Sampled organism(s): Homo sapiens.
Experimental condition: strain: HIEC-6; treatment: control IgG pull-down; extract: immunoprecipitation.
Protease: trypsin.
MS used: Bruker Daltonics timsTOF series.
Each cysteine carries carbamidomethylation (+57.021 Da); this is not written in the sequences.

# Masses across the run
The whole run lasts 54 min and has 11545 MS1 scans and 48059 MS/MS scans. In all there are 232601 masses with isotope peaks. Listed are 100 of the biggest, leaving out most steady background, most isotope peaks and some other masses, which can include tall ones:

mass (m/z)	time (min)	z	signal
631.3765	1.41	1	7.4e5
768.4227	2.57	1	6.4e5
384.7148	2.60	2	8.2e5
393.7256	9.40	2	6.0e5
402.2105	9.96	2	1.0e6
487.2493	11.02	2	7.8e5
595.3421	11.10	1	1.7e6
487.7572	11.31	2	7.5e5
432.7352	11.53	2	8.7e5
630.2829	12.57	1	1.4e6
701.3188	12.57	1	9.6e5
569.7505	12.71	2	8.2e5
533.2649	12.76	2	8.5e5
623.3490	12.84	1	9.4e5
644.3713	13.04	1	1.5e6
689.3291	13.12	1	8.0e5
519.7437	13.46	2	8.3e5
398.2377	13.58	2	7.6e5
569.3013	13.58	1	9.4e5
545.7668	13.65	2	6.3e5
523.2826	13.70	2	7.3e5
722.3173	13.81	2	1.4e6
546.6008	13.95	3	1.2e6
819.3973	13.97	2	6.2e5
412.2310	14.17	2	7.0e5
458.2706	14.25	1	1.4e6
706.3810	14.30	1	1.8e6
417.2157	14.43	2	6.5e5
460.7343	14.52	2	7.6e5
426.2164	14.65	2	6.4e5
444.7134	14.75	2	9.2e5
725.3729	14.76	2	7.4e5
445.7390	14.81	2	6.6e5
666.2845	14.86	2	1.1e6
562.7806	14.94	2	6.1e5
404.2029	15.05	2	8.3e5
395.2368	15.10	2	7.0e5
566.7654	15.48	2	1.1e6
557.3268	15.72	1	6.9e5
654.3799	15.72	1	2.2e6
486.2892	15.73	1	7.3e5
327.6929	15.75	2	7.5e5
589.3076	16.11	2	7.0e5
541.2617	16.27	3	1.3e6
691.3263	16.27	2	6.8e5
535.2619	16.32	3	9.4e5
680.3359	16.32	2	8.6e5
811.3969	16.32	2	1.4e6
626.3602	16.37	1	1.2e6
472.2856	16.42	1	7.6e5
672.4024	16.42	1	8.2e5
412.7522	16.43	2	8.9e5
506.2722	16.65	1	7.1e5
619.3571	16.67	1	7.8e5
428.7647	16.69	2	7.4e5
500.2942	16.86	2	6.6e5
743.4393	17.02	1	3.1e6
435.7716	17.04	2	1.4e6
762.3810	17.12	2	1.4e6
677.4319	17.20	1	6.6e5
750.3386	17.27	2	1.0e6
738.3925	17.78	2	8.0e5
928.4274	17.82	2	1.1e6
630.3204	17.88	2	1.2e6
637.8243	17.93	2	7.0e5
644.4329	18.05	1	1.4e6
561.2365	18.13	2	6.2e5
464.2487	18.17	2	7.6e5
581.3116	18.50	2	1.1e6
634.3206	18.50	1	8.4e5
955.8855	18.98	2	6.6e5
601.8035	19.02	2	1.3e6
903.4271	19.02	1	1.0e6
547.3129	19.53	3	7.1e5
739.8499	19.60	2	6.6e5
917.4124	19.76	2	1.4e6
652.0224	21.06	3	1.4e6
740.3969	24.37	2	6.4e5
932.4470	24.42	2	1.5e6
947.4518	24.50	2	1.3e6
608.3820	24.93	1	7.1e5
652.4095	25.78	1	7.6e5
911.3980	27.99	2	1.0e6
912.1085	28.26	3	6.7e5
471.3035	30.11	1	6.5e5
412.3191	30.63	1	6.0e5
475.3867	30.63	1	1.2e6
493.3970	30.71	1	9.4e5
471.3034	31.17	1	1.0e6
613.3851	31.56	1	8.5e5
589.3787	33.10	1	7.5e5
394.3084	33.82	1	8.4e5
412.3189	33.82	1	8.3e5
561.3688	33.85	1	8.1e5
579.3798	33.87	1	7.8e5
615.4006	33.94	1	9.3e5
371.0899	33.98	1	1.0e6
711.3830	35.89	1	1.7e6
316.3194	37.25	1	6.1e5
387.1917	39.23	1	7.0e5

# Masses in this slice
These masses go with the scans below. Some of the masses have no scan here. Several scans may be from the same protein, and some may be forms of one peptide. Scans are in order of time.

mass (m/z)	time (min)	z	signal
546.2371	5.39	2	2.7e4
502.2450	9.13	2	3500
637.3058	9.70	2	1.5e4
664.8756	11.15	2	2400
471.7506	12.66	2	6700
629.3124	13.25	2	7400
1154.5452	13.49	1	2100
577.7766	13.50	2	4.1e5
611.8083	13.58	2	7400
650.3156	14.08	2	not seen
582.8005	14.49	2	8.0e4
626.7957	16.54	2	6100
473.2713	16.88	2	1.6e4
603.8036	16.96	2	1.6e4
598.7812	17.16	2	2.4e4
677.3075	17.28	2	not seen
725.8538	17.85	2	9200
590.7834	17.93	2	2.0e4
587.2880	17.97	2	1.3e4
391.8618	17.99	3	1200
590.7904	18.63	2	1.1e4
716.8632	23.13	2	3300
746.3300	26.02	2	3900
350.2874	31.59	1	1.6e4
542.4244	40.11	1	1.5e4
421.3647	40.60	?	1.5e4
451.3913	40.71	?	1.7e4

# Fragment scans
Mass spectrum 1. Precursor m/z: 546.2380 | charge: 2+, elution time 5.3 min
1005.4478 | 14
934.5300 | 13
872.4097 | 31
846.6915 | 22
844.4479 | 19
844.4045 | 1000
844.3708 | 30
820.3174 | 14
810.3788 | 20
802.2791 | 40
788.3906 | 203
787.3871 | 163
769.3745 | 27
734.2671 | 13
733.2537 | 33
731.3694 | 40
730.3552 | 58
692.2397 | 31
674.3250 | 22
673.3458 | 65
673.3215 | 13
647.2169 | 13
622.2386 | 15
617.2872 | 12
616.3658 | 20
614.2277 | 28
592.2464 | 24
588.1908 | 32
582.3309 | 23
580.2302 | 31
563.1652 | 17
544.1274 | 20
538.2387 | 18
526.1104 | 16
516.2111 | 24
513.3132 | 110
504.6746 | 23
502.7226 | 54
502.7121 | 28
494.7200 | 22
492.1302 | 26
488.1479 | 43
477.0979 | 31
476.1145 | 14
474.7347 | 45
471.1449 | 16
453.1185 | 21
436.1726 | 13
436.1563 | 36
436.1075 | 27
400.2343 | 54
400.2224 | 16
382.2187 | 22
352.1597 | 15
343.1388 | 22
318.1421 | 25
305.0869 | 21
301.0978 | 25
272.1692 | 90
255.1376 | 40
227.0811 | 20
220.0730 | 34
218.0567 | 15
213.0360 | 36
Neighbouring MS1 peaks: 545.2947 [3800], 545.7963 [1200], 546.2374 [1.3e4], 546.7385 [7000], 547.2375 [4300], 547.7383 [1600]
ID: SCGGGCLQPR
Confidence: 0.99
Assignments: y2 = 272.1692; y3 = 400.2343; y4 = 513.3132; y5 = 673.3458; y6 = 730.3552; y7 = 787.3871; y8 = 844.4045; y9++ = 502.7226; b3 = 305.0869; b7 = 692.2397; b8 = 820.3174; y3-H2O = 382.2187; a2 = 220.0730; CG internal = 218.0567

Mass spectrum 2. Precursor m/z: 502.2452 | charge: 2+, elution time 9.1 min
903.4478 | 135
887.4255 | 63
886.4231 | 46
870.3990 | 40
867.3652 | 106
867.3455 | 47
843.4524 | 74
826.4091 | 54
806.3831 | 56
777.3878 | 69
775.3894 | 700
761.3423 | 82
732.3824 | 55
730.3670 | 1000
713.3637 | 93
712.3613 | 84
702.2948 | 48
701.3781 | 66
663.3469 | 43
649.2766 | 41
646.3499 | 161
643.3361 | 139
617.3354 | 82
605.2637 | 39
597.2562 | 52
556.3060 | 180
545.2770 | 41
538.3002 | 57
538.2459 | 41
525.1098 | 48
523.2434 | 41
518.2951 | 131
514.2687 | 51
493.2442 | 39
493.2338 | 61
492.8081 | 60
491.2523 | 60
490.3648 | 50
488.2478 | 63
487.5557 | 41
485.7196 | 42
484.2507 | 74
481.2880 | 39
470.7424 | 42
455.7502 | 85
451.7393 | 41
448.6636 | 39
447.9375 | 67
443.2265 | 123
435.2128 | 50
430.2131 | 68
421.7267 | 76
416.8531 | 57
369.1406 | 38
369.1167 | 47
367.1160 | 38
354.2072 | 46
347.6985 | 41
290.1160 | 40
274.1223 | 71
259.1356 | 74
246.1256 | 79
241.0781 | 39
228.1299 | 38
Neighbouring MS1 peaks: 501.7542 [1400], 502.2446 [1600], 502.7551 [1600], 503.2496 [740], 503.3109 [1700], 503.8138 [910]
ID: CISSPNTPK
Confidence: 0.98
Assignments: y5 = 556.3060; y6 = 643.3361; y7 = 730.3670; y8 = 843.4524; b2 = 274.1223; y5-H2O = 538.3002; y7-H2O = 712.3613; a2 = 246.1256; precursor-H2O++ = 493.2442

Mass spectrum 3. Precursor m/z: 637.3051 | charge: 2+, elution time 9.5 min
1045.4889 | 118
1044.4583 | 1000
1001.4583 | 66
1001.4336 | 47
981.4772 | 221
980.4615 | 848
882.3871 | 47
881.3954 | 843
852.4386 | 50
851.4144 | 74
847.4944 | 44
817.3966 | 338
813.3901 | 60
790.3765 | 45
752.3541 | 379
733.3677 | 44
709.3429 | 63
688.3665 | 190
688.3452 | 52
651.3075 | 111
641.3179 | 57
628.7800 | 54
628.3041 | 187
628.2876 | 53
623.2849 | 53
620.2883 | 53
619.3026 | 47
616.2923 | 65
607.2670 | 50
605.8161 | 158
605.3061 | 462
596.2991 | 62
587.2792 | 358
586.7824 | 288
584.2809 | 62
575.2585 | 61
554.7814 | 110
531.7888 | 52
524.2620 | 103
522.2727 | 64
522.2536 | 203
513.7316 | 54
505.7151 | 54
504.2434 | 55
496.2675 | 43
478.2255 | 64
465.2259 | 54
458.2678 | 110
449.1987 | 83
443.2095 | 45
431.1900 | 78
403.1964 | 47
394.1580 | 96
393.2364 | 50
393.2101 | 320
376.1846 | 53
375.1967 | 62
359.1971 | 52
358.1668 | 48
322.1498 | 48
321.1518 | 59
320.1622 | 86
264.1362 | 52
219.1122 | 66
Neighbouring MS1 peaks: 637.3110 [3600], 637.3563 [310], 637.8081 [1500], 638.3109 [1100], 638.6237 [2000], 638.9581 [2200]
ID: TKYETEVTM(ox)R
Confidence: 0.99
Assignments: y2 = 322.1498; y4 = 522.2727; y5 = 651.3075; y7 = 881.3954; y8 = 1044.4583; y9++ = 586.7824; b3 = 393.2101; b4 = 522.2536; b6 = 752.3541; b7 = 851.4144; y4-CH4SO = 458.2678; y7-CH4SO = 817.3966; y8-CH4SO = 980.4615; y8-H2O++ = 513.7316; y9-CH4SO++ = 554.7814; b3-H2O = 375.1967; b3-NH3 = 376.1846; b4-H2O = 504.2434; precursor-CH4SO++ = 605.3061; precursor-H2O++ = 628.3041; precursor-NH3++ = 628.7800; YET internal = 394.1580; y9++ 13C = 587.2792

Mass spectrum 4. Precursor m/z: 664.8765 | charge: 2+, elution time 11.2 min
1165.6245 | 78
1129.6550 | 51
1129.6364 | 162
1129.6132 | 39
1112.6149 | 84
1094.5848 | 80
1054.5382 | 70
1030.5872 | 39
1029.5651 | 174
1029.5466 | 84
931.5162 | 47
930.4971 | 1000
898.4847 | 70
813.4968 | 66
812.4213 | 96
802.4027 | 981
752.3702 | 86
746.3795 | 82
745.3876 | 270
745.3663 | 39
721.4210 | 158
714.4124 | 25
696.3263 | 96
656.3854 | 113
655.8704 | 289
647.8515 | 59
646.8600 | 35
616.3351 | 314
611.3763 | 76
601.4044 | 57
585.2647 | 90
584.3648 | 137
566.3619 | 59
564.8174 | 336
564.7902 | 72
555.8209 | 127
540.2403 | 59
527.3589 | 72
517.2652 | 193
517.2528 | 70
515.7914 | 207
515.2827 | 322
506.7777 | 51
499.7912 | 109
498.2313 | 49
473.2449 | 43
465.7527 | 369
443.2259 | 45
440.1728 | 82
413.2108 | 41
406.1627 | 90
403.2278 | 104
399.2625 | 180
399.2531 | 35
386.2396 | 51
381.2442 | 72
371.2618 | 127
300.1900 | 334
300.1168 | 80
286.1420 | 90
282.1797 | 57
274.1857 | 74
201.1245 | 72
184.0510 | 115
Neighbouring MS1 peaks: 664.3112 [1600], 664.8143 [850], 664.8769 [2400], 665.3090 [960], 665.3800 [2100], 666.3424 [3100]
ID: TVVVKGEVNANAK
Confidence: 0.99
Assignments: y4 = 403.2278; y5 = 517.2652; y6 = 616.3351; y7 = 745.3876; y8 = 802.4027; y9 = 930.4971; y9++ = 465.7527; y10 = 1029.5651; y10++ = 515.2827; y11++ = 564.8174; b2 = 201.1245; b3 = 300.1900; b4 = 399.2625; b5 = 527.3589; y10-NH3++ = 506.7777; y11-H2O++ = 555.8209; b3-H2O = 282.1797; b4-H2O = 381.2442; b6-H2O = 566.3619; b11-NH3 = 1094.5848; b12-NH3 = 1165.6245; a4 = 371.2618; precursor-H2O++ = 655.8704

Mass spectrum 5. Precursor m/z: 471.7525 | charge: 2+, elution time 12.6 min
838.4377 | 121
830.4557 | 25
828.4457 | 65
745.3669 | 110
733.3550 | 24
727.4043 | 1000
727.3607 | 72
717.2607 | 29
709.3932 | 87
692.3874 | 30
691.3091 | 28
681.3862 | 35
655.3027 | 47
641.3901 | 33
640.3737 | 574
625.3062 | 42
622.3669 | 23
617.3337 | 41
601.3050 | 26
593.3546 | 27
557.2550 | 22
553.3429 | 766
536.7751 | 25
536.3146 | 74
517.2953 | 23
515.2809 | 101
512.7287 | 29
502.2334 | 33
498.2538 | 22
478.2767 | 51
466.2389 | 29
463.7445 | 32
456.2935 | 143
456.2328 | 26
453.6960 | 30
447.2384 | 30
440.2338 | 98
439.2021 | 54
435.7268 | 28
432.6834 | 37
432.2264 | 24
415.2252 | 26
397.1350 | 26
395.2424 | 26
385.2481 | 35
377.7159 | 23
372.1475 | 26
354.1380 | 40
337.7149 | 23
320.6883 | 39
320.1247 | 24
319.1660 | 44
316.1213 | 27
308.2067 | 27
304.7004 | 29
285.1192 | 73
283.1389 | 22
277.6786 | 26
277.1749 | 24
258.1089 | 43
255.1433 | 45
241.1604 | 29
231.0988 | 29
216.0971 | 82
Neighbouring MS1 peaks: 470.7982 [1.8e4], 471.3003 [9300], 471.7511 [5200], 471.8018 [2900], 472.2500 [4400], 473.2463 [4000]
ID: NTSSPALPR
Confidence: 0.99
Assignments: y3 = 385.2481; y4 = 456.2935; y5 = 553.3429; y5++ = 277.1749; y6 = 640.3737; y6++ = 320.6883; y7 = 727.4043; y8 = 828.4457; b2 = 216.0971; y2-NH3 = 255.1433; y5-NH3 = 536.3146; y6-H2O = 622.3669; y7-H2O = 709.3932; b3-H2O = 285.1192; b4-H2O = 372.1475

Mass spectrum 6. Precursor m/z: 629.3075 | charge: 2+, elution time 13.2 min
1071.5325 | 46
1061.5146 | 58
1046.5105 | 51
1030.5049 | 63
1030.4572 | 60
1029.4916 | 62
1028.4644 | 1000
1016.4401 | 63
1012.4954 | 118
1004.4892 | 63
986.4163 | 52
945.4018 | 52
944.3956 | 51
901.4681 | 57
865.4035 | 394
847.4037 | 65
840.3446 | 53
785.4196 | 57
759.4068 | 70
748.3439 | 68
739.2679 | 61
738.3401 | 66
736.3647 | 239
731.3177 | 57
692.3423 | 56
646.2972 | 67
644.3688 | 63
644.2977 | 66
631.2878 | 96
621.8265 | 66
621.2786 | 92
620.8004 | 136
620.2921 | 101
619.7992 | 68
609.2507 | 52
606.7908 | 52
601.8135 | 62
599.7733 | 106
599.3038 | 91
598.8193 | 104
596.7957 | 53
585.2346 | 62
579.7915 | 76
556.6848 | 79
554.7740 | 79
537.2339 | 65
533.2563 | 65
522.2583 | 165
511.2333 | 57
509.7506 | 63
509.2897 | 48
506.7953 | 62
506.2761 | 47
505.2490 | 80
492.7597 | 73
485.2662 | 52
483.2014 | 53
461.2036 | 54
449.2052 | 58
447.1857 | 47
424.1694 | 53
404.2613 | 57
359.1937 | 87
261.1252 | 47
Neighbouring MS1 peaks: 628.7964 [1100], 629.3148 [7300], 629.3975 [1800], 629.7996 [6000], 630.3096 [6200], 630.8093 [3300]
Compared with scan 3, the neutral mass is about 16.00 Da lighter. Shared peaks include scan 3's b4. Moved by the same mass: scan 3's y4 to 506.2761, y7 to 865.4035, y8 to 1028.4644.
ID: TKYETEVTMR
Confidence: 0.90
Assignments: y4 = 506.2761; y6 = 736.3647; y7 = 865.4035; y8 = 1028.4644; b4 = 522.2583; y7-H2O = 847.4037; b9-H2O++ = 533.2563; precursor-NH3++ = 620.8004; EVTM internal = 461.2036

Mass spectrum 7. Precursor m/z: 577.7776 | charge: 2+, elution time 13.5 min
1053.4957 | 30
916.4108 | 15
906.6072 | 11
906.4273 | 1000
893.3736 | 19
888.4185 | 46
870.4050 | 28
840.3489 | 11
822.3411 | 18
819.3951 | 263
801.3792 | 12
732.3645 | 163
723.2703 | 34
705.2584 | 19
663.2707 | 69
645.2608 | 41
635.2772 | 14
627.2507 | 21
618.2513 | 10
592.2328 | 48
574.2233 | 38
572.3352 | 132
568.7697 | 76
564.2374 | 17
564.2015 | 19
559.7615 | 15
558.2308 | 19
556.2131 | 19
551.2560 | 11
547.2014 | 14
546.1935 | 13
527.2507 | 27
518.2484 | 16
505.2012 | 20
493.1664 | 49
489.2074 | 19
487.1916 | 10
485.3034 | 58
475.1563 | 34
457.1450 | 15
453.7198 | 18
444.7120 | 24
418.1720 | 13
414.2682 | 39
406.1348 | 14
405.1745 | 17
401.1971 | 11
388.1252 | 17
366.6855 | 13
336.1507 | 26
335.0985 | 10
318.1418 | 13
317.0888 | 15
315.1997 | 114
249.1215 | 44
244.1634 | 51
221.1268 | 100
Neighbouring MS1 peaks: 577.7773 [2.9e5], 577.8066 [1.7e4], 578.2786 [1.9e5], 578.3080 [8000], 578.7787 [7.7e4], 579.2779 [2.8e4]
ID: TFSSCSAVAPK
Confidence: 0.99
Assignments: y2 = 244.1634; y3 = 315.1997; y4 = 414.2682; y5 = 485.3034; y6 = 572.3352; y7 = 732.3645; y7++ = 366.6855; y8 = 819.3951; y9 = 906.4273; y9++ = 453.7198; y10 = 1053.4957; y10++ = 527.2507; b2 = 249.1215; b3 = 336.1507; b8 = 840.3489; y8-H2O = 801.3792; y8-H2O++ = 401.1971; y9-H2O = 888.4185; y9-H2O++ = 444.7120; y10-H2O++ = 518.2484; b3-H2O = 318.1418; b4-H2O = 405.1745; b7-H2O = 723.2703; b8-H2O = 822.3411; b9-H2O = 893.3736; a2 = 221.1268; precursor-H2O++ = 568.7697; SSC-H2O internal = 317.0888; SSC internal = 335.0985; SCSA internal = 406.1348; CSAV internal = 418.1720

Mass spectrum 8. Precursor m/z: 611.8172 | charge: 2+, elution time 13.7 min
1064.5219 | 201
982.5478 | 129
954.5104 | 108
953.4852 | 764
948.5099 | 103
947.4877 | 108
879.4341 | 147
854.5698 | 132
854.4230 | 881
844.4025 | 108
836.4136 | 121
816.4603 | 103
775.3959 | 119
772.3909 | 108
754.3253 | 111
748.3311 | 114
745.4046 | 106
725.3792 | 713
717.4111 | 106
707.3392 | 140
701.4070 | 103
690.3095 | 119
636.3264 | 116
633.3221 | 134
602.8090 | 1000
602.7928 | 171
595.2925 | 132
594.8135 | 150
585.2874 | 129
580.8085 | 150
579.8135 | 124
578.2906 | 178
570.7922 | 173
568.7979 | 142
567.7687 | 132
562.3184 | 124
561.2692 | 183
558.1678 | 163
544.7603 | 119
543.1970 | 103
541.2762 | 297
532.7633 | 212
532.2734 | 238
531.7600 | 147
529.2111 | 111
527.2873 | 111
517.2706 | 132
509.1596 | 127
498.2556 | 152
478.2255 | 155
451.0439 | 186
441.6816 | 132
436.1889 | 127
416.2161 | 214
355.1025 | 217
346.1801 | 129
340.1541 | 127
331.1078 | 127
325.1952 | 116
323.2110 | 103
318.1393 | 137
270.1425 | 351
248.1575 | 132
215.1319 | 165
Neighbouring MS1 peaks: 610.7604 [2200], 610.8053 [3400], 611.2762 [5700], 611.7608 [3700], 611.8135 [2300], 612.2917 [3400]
ID: (ac)-VQVEYKGETK
Confidence: 0.90
Assignments: y2 = 248.1575; y5 = 562.3184; y6 = 725.3792; y7 = 854.4230; y8 = 953.4852; y9++ = 541.2762; b2 = 270.1425; b4 = 498.2556; y4-H2O = 416.2161; y7-H2O = 836.4136; y9-NH3 = 1064.5219; y9-H2O++ = 532.2734; y9-NH3++ = 532.7633; b6-NH3 = 772.3909; precursor-H2O++ = 602.8090; EYKG internal = 478.2255

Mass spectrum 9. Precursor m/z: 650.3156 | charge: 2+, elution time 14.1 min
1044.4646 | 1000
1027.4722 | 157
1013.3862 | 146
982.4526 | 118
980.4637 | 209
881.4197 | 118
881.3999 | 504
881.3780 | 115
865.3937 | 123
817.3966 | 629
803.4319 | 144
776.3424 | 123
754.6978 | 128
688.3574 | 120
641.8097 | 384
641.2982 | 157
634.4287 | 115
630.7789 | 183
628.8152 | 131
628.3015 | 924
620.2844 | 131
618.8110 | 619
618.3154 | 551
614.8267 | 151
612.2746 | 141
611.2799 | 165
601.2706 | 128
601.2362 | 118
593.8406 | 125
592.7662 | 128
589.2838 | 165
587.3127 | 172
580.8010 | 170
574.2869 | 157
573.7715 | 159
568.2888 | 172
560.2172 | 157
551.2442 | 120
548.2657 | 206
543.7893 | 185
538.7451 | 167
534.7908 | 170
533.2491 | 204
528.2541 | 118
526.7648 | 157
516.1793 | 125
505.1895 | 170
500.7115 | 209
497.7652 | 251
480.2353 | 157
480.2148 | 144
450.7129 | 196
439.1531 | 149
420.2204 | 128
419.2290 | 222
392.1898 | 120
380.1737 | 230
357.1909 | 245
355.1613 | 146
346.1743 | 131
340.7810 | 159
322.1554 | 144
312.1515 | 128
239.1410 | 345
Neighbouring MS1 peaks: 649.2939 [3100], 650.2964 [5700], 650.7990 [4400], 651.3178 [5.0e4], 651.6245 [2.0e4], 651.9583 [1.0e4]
ID: not identified

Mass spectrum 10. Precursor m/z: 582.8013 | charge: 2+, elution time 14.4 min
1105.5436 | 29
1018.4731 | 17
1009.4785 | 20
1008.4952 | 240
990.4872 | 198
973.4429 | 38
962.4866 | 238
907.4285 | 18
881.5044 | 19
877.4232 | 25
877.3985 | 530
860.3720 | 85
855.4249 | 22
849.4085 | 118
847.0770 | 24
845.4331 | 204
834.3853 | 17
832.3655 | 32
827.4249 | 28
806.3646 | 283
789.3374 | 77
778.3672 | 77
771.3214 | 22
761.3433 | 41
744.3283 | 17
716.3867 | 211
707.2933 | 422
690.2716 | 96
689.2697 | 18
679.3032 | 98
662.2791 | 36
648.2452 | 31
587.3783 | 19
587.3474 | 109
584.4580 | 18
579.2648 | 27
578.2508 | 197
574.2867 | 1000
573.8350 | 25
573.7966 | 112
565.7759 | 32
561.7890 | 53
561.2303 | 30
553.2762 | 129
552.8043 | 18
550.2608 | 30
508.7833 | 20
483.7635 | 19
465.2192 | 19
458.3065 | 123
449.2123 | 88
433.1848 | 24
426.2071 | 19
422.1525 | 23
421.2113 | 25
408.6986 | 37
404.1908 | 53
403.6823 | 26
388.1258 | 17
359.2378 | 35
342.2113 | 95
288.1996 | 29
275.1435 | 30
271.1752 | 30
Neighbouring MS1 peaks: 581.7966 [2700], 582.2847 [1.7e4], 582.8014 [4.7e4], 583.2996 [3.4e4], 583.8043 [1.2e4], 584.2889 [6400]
ID: RYEEEVALR
Confidence: 0.99
Assignments: y2 = 288.1996; y3 = 359.2378; y4 = 458.3065; y5 = 587.3474; y6 = 716.3867; y7 = 845.4331; y8 = 1008.4952; b3 = 449.2123; b4 = 578.2508; b5 = 707.2933; b6 = 806.3646; b6++ = 403.6823; b7 = 877.3985; b8 = 990.4872; y2-NH3 = 271.1752; y3-NH3 = 342.2113; y7-H2O = 827.4249; b4-NH3 = 561.2303; b5-NH3 = 690.2716; b6-NH3 = 789.3374; b7-NH3 = 860.3720; b8-NH3 = 973.4429; a3 = 421.2113; a4 = 550.2608; a5 = 679.3032; a6 = 778.3672; a7 = 849.4085; a8 = 962.4866; precursor-H2O++ = 573.7966; precursor-NH3++ = 574.2867; YEE internal = 422.1525

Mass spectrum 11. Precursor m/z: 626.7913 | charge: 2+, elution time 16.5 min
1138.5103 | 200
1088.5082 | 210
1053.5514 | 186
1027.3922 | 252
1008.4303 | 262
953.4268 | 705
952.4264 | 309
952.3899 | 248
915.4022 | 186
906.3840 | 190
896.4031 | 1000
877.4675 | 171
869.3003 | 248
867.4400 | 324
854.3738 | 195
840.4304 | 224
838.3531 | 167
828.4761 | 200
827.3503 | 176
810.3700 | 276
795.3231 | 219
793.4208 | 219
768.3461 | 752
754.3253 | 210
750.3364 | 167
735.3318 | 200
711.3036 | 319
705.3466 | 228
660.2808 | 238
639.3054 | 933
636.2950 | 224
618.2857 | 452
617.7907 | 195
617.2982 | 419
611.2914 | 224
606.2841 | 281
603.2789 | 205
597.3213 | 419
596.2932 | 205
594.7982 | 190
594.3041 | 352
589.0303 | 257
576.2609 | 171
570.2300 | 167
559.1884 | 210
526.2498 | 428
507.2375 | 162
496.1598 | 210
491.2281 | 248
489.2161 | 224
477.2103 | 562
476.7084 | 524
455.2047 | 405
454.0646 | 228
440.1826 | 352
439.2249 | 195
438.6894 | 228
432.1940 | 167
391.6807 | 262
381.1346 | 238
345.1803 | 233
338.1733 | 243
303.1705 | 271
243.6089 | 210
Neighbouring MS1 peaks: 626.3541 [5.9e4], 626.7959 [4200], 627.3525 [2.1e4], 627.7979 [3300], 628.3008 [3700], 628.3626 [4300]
ID: DLQQEAETYR
Confidence: 0.80
Other contenders: something else [0.20]
Assignments: y3 = 439.2249; y5 = 639.3054; y6 = 768.3461; y7 = 896.4031; b8 = 915.4022; y6-H2O = 750.3364

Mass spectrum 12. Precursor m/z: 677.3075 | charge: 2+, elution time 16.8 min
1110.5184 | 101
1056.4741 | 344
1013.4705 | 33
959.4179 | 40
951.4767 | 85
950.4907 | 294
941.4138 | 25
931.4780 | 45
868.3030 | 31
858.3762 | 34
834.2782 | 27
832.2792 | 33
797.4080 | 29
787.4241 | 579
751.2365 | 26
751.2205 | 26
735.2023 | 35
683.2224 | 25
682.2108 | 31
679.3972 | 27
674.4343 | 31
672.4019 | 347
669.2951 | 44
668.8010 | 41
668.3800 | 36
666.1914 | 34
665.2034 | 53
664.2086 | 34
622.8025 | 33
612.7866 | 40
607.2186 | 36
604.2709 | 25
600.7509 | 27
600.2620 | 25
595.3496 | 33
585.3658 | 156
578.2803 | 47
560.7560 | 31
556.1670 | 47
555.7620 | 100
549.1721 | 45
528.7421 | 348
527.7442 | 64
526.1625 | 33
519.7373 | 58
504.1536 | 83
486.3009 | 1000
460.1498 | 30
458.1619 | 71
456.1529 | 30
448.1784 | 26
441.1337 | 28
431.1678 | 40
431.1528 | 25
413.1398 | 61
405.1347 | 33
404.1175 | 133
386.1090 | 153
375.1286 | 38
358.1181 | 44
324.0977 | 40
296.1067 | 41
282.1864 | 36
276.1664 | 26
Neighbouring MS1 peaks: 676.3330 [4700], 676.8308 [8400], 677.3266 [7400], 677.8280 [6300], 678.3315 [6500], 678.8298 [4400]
ID: ENCYDSVPITR
Confidence: 0.99
Assignments: y2 = 276.1664; y4 = 486.3009; y5 = 585.3658; y6 = 672.4019; y7 = 787.4241; y8 = 950.4907; y9 = 1110.5184; y9++ = 555.7620; y10++ = 612.7866; b3 = 404.1175; b5 = 682.2108; b7 = 868.3030; y10-NH3++ = 604.2709; b3-H2O = 386.1090; b4-H2O = 549.1721; b5-H2O = 664.2086; b6-H2O = 751.2365; precursor-NH3++ = 668.8010; CY-CO internal = 296.1067; CY internal = 324.0977

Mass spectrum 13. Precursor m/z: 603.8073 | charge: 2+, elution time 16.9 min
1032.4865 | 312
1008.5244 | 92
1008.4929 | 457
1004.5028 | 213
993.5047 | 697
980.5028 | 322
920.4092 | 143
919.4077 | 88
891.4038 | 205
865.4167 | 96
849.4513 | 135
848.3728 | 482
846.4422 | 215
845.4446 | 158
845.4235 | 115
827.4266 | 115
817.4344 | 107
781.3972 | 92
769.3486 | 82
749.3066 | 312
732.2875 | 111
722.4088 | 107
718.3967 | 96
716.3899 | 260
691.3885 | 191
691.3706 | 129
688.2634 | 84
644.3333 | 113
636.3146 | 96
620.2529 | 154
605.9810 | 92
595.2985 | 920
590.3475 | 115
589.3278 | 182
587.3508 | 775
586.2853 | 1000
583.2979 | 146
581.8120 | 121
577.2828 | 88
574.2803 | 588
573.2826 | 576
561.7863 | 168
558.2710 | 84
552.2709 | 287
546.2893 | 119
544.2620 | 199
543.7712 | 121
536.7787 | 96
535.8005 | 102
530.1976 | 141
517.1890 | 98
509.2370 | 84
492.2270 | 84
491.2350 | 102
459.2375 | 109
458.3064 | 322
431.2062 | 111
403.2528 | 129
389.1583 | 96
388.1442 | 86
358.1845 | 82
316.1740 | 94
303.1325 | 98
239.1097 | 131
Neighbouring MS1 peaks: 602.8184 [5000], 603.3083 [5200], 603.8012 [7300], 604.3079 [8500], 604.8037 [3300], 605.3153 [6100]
Against scan 10, the neutral mass is about 42.01 Da heavier. The peaks in common include that scan's y4, y5, y6 and y8. Shifted by that mass: that scan's b5 to 749.3066, b6 to 848.3728, b7 to 919.4077, b8 to 1032.4865.
ID: (ac)-RYEEEVALR
Confidence: 0.80
Other contenders: something else [0.20]
Assignments: y4 = 458.3064; y5 = 587.3508; y6 = 716.3899; y8 = 1008.4929; b5 = 749.3066; b6 = 848.3728; b7 = 919.4077; b8 = 1032.4865; y7-H2O = 827.4266; a8 = 1004.5028; precursor-NH3++ = 595.2985

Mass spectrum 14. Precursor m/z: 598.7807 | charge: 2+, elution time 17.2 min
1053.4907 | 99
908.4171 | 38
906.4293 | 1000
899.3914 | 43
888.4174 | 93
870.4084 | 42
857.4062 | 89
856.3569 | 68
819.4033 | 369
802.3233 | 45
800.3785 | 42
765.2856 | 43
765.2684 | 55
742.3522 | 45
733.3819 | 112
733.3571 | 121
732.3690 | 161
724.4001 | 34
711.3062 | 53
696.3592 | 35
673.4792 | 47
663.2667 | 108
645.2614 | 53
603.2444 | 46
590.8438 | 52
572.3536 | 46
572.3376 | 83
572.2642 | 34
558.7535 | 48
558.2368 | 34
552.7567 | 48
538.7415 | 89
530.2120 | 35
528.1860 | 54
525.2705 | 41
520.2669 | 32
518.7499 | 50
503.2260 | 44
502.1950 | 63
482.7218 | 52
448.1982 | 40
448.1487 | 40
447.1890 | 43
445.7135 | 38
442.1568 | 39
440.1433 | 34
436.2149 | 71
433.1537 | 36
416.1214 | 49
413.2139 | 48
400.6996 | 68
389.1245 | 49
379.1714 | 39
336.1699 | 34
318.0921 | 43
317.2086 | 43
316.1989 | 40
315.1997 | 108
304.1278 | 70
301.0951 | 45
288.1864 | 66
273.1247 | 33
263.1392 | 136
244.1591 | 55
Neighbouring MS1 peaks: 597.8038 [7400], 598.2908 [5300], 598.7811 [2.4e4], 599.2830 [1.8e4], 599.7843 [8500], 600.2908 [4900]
Against scan 7, this peptide measures about 42.01 Da heavier. The peaks in common include that scan's y3, y6, y7, y8, y9 and y10.
ID: (ac)-TFSSCSAVAPK
Confidence: 0.85
Other contenders: something else [0.15]
Assignments: y3 = 315.1997; y6 = 572.3376; y7 = 732.3690; y8 = 819.4033; y9 = 906.4293; y10 = 1053.4907; y9-H2O = 888.4174; y10-NH3++ = 518.7499; b2-H2O = 273.1247; b4-H2O = 447.1890; b7-H2O = 765.2856; a2 = 263.1392

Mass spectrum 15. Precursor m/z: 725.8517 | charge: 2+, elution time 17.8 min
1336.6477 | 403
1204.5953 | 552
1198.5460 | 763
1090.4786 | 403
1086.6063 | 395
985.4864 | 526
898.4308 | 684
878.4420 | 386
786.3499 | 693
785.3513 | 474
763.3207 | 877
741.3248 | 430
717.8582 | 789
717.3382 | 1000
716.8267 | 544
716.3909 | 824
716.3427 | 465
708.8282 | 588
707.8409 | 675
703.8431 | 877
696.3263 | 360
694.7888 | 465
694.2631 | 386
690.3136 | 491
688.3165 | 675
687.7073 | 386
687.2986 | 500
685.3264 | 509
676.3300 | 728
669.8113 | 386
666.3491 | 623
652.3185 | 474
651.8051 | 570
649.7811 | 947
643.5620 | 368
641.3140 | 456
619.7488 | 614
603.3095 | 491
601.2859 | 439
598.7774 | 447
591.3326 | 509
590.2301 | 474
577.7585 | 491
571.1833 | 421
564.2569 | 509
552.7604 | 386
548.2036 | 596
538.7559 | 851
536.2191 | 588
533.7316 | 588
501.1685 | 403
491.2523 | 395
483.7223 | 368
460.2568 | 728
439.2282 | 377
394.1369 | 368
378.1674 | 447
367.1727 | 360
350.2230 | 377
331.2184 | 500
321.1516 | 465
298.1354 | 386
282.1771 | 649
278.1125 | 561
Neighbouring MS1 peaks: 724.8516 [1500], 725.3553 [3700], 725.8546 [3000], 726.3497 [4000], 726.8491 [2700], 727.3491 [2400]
ID: no peptide assigned

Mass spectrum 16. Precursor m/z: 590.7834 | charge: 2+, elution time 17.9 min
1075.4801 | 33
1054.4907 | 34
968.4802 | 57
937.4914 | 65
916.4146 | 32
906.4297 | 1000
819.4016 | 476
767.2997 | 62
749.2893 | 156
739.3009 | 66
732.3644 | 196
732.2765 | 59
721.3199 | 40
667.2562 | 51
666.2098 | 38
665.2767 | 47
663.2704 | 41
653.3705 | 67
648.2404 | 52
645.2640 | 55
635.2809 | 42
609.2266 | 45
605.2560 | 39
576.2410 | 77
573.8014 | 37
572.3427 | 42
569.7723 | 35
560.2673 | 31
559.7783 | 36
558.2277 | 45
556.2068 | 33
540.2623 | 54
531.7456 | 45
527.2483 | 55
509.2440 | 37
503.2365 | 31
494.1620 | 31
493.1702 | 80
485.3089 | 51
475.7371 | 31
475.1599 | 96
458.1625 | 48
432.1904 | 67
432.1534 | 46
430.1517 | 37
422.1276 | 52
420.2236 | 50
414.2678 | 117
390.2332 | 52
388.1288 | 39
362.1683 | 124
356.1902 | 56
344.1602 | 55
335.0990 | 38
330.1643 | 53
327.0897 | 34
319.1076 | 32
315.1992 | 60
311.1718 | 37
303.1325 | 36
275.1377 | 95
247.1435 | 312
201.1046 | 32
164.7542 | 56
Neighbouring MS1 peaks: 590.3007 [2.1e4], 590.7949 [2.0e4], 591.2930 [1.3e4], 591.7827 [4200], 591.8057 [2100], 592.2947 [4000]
Compared with scan 7, the neutral mass is about 26.01 Da heavier. Recurring here: scan 7's y3, y4, y5, y6, y7, y8, y9 and y10++. Shifted by that mass: scan 7's b2 to 275.1377, b3 to 362.1683.
ID: (+26)-TFSSCSAVAPK
Confidence: 0.80
Other contenders: something else [0.20]
Assignments: y3 = 315.1992; y4 = 414.2678; y5 = 485.3089; y6 = 572.3427; y7 = 732.3644; y8 = 819.4016; y9 = 906.4297; y10++ = 527.2483; b2 = 275.1377; b3 = 362.1683; b5 = 609.2266; b7 = 767.2997; b3-H2O = 344.1602; b7-H2O = 749.2893; a2 = 247.1435; a7 = 739.3009; CSA internal = 319.1076; SSC internal = 335.0990

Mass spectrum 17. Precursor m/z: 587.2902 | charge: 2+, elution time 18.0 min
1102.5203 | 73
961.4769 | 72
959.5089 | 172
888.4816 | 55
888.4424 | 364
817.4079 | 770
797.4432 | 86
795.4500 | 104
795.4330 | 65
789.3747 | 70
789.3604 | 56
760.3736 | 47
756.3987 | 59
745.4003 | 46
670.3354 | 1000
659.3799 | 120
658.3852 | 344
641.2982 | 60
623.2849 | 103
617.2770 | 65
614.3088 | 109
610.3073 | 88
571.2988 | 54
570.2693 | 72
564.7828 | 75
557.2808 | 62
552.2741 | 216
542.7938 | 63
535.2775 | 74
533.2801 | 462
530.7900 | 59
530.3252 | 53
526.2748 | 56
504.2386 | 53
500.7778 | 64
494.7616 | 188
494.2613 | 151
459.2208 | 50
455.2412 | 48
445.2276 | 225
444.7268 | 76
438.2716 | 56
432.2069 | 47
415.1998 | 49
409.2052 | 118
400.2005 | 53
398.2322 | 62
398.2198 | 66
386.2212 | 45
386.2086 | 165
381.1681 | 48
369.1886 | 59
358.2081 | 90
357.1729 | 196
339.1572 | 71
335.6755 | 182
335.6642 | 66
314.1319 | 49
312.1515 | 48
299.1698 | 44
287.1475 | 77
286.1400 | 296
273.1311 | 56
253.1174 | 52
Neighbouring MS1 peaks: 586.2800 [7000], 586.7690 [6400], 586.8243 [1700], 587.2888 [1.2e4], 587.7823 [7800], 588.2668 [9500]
ID: ADVAFHFNPR
Confidence: 0.99
Assignments: y3 = 386.2086; y4 = 533.2801; y5 = 670.3354; y5++ = 335.6755; y6 = 817.4079; y6++ = 409.2052; y7 = 888.4424; y7++ = 444.7268; y8++ = 494.2613; y9 = 1102.5203; b3 = 286.1400; b4 = 357.1729; b5 = 504.2386; b6 = 641.2982; y3-NH3 = 369.1886; b6-H2O = 623.2849; b6-H2O++ = 312.1515; VAFH internal = 455.2412

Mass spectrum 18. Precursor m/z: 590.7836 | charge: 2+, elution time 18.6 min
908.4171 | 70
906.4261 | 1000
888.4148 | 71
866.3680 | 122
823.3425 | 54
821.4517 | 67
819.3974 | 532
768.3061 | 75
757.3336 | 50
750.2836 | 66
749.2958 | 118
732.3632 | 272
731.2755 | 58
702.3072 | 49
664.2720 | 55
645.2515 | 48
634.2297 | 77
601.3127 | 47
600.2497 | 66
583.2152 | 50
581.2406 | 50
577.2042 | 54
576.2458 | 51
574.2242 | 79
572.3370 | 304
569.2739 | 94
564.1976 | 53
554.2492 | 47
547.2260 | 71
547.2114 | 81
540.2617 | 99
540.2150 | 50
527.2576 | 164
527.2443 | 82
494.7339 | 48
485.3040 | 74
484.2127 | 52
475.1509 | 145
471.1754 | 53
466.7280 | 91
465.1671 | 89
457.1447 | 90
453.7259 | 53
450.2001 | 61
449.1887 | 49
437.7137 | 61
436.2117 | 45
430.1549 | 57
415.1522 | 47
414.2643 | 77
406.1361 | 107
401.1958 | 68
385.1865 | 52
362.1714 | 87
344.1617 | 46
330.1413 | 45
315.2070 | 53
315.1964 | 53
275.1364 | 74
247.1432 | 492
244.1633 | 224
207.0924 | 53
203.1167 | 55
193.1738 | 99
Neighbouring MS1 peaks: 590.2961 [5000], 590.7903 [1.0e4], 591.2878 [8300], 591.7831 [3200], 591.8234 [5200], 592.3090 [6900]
Relative to scan 7, this peptide measures about 26.01 Da heavier. Recurring here: that scan's y4, y5, y6, y7, y8, y9, y9++ and y10++. Moved by the same mass: scan 7's b2 to 275.1364, b3 to 362.1714, b8 to 866.3680.
ID: (+26)-TFSSCSAVAPK
Confidence: 0.75
Other contenders: something else [0.25]
Assignments: y2 = 244.1633; y3 = 315.2070; y4 = 414.2643; y5 = 485.3040; y6 = 572.3370; y7 = 732.3632; y8 = 819.3974; y9 = 906.4261; y9++ = 453.7259; y10++ = 527.2576; b2 = 275.1364; b3 = 362.1714; b8 = 866.3680; y8-H2O++ = 401.1958; y9-H2O = 888.4148; b3-H2O = 344.1617; b7-H2O = 749.2958; a2 = 247.1432; SCSA internal = 406.1361

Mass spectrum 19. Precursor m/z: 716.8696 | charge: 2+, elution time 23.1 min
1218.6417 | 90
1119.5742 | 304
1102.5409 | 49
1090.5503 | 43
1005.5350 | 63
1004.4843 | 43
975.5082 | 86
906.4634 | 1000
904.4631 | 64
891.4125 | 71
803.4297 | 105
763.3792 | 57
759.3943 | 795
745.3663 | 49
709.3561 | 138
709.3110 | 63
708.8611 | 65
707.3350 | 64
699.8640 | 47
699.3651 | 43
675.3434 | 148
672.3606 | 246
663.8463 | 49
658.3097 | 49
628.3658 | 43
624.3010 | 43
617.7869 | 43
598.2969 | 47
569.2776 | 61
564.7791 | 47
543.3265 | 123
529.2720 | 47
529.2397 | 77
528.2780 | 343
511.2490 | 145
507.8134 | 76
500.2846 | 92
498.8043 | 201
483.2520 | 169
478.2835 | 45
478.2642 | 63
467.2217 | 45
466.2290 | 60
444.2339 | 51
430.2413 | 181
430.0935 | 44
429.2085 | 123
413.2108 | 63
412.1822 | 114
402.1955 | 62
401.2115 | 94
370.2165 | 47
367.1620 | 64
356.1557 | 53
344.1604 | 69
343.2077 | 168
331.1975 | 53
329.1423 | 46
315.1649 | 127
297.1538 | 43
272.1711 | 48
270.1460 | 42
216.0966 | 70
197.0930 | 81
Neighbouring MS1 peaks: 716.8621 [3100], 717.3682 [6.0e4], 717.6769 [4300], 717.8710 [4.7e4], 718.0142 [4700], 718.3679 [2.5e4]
ID: no peptide assigned
Seems to contain ions of: TNVNVFSELSAPR/2 at m/z 717.36, with b2 = 216.0966; y2 = 272.1711; b3 = 315.1649; y3 = 343.2077; b4 = 429.2085; y4 = 430.2413; b5 = 528.2780; y5 = 543.3265; b6 = 675.3434; y7 = 759.3943; y8 = 906.4634; y9 = 1005.5350; y10 = 1119.5742; y11 = 1218.6417

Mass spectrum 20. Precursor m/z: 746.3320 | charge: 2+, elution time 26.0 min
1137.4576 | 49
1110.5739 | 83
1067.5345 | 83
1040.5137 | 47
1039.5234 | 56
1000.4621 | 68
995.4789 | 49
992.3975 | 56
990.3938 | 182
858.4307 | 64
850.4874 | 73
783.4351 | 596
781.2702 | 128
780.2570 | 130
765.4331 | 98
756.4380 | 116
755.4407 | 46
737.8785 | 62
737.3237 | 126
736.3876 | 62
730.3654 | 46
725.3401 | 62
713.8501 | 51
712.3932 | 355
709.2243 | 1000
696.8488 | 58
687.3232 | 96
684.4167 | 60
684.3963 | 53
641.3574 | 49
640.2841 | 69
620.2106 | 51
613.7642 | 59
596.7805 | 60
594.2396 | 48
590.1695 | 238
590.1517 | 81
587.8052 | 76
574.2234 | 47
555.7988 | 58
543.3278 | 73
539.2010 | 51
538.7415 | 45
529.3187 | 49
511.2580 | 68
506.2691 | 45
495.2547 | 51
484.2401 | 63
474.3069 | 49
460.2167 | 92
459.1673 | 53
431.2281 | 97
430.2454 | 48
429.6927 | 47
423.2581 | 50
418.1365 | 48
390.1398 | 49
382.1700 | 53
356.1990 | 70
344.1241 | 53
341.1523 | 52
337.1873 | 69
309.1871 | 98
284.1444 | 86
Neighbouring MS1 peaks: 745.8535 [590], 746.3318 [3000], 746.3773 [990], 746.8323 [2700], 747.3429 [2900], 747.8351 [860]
ID: APSVFPLAPCCGDT
Confidence: 0.85
Other contenders: something else [0.15]
Assignments: y6 = 709.2243; y7 = 780.2570; y9 = 990.3938; y10 = 1137.4576; b7 = 712.3932; b8 = 783.4351; b10 = 1040.5137; b4-H2O = 337.1873; a8 = 755.4407; precursor-H2O++ = 737.3237; PSVF internal = 431.2281; PSVFPL internal = 641.3574

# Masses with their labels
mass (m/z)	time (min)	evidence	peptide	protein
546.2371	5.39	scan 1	SCGGGCLQPR	-
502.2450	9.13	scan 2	CISSPNTPK	GAS2L3
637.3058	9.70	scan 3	TKYETEVTM(ox)R	-
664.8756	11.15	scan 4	TVVVKGEVNANAK	LGALS8
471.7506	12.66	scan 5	NTSSPALPR	GAS2L3
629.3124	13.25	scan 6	TKYETEVTMR	-
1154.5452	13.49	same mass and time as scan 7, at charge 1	TFSSCSAVAPK	-
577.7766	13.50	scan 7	TFSSCSAVAPK	-
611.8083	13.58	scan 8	(ac)-VQVEYKGETK	HSPA8 (or a close relative)
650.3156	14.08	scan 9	unknown	-
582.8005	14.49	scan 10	RYEEEVALR	-
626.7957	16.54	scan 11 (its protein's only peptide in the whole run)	DLQQEAETYR (uncertain)	GOLGA4, if the peptide is right (rests on one peptide)
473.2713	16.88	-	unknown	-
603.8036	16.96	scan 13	(ac)-RYEEEVALR (uncertain)	-
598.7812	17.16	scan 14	(ac)-TFSSCSAVAPK	-
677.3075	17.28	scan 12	ENCYDSVPITR	CORO2A
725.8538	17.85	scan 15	unknown	-
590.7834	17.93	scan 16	(+26)-TFSSCSAVAPK (uncertain)	-
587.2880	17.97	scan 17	ADVAFHFNPR	LGALS8
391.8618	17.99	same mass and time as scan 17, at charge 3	ADVAFHFNPR	LGALS8
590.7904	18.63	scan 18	(+26)-TFSSCSAVAPK (uncertain)	-
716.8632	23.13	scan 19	unknown	-
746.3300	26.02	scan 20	APSVFPLAPCCGDT	-
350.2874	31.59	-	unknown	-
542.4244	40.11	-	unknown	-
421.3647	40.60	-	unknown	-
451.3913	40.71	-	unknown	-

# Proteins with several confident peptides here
- Scans 2 and 5: 2 peptides of GAS2-like protein 3 (GAS2L3, Q86XJ1). These scans cover residues 415-423 and 435-443 of its 694 residues.
- Scans 4 and 17: 2 peptides of Galectin-8 (LGALS8, O00214). These scans cover residues 60-69 and 200-212 of its 317 residues.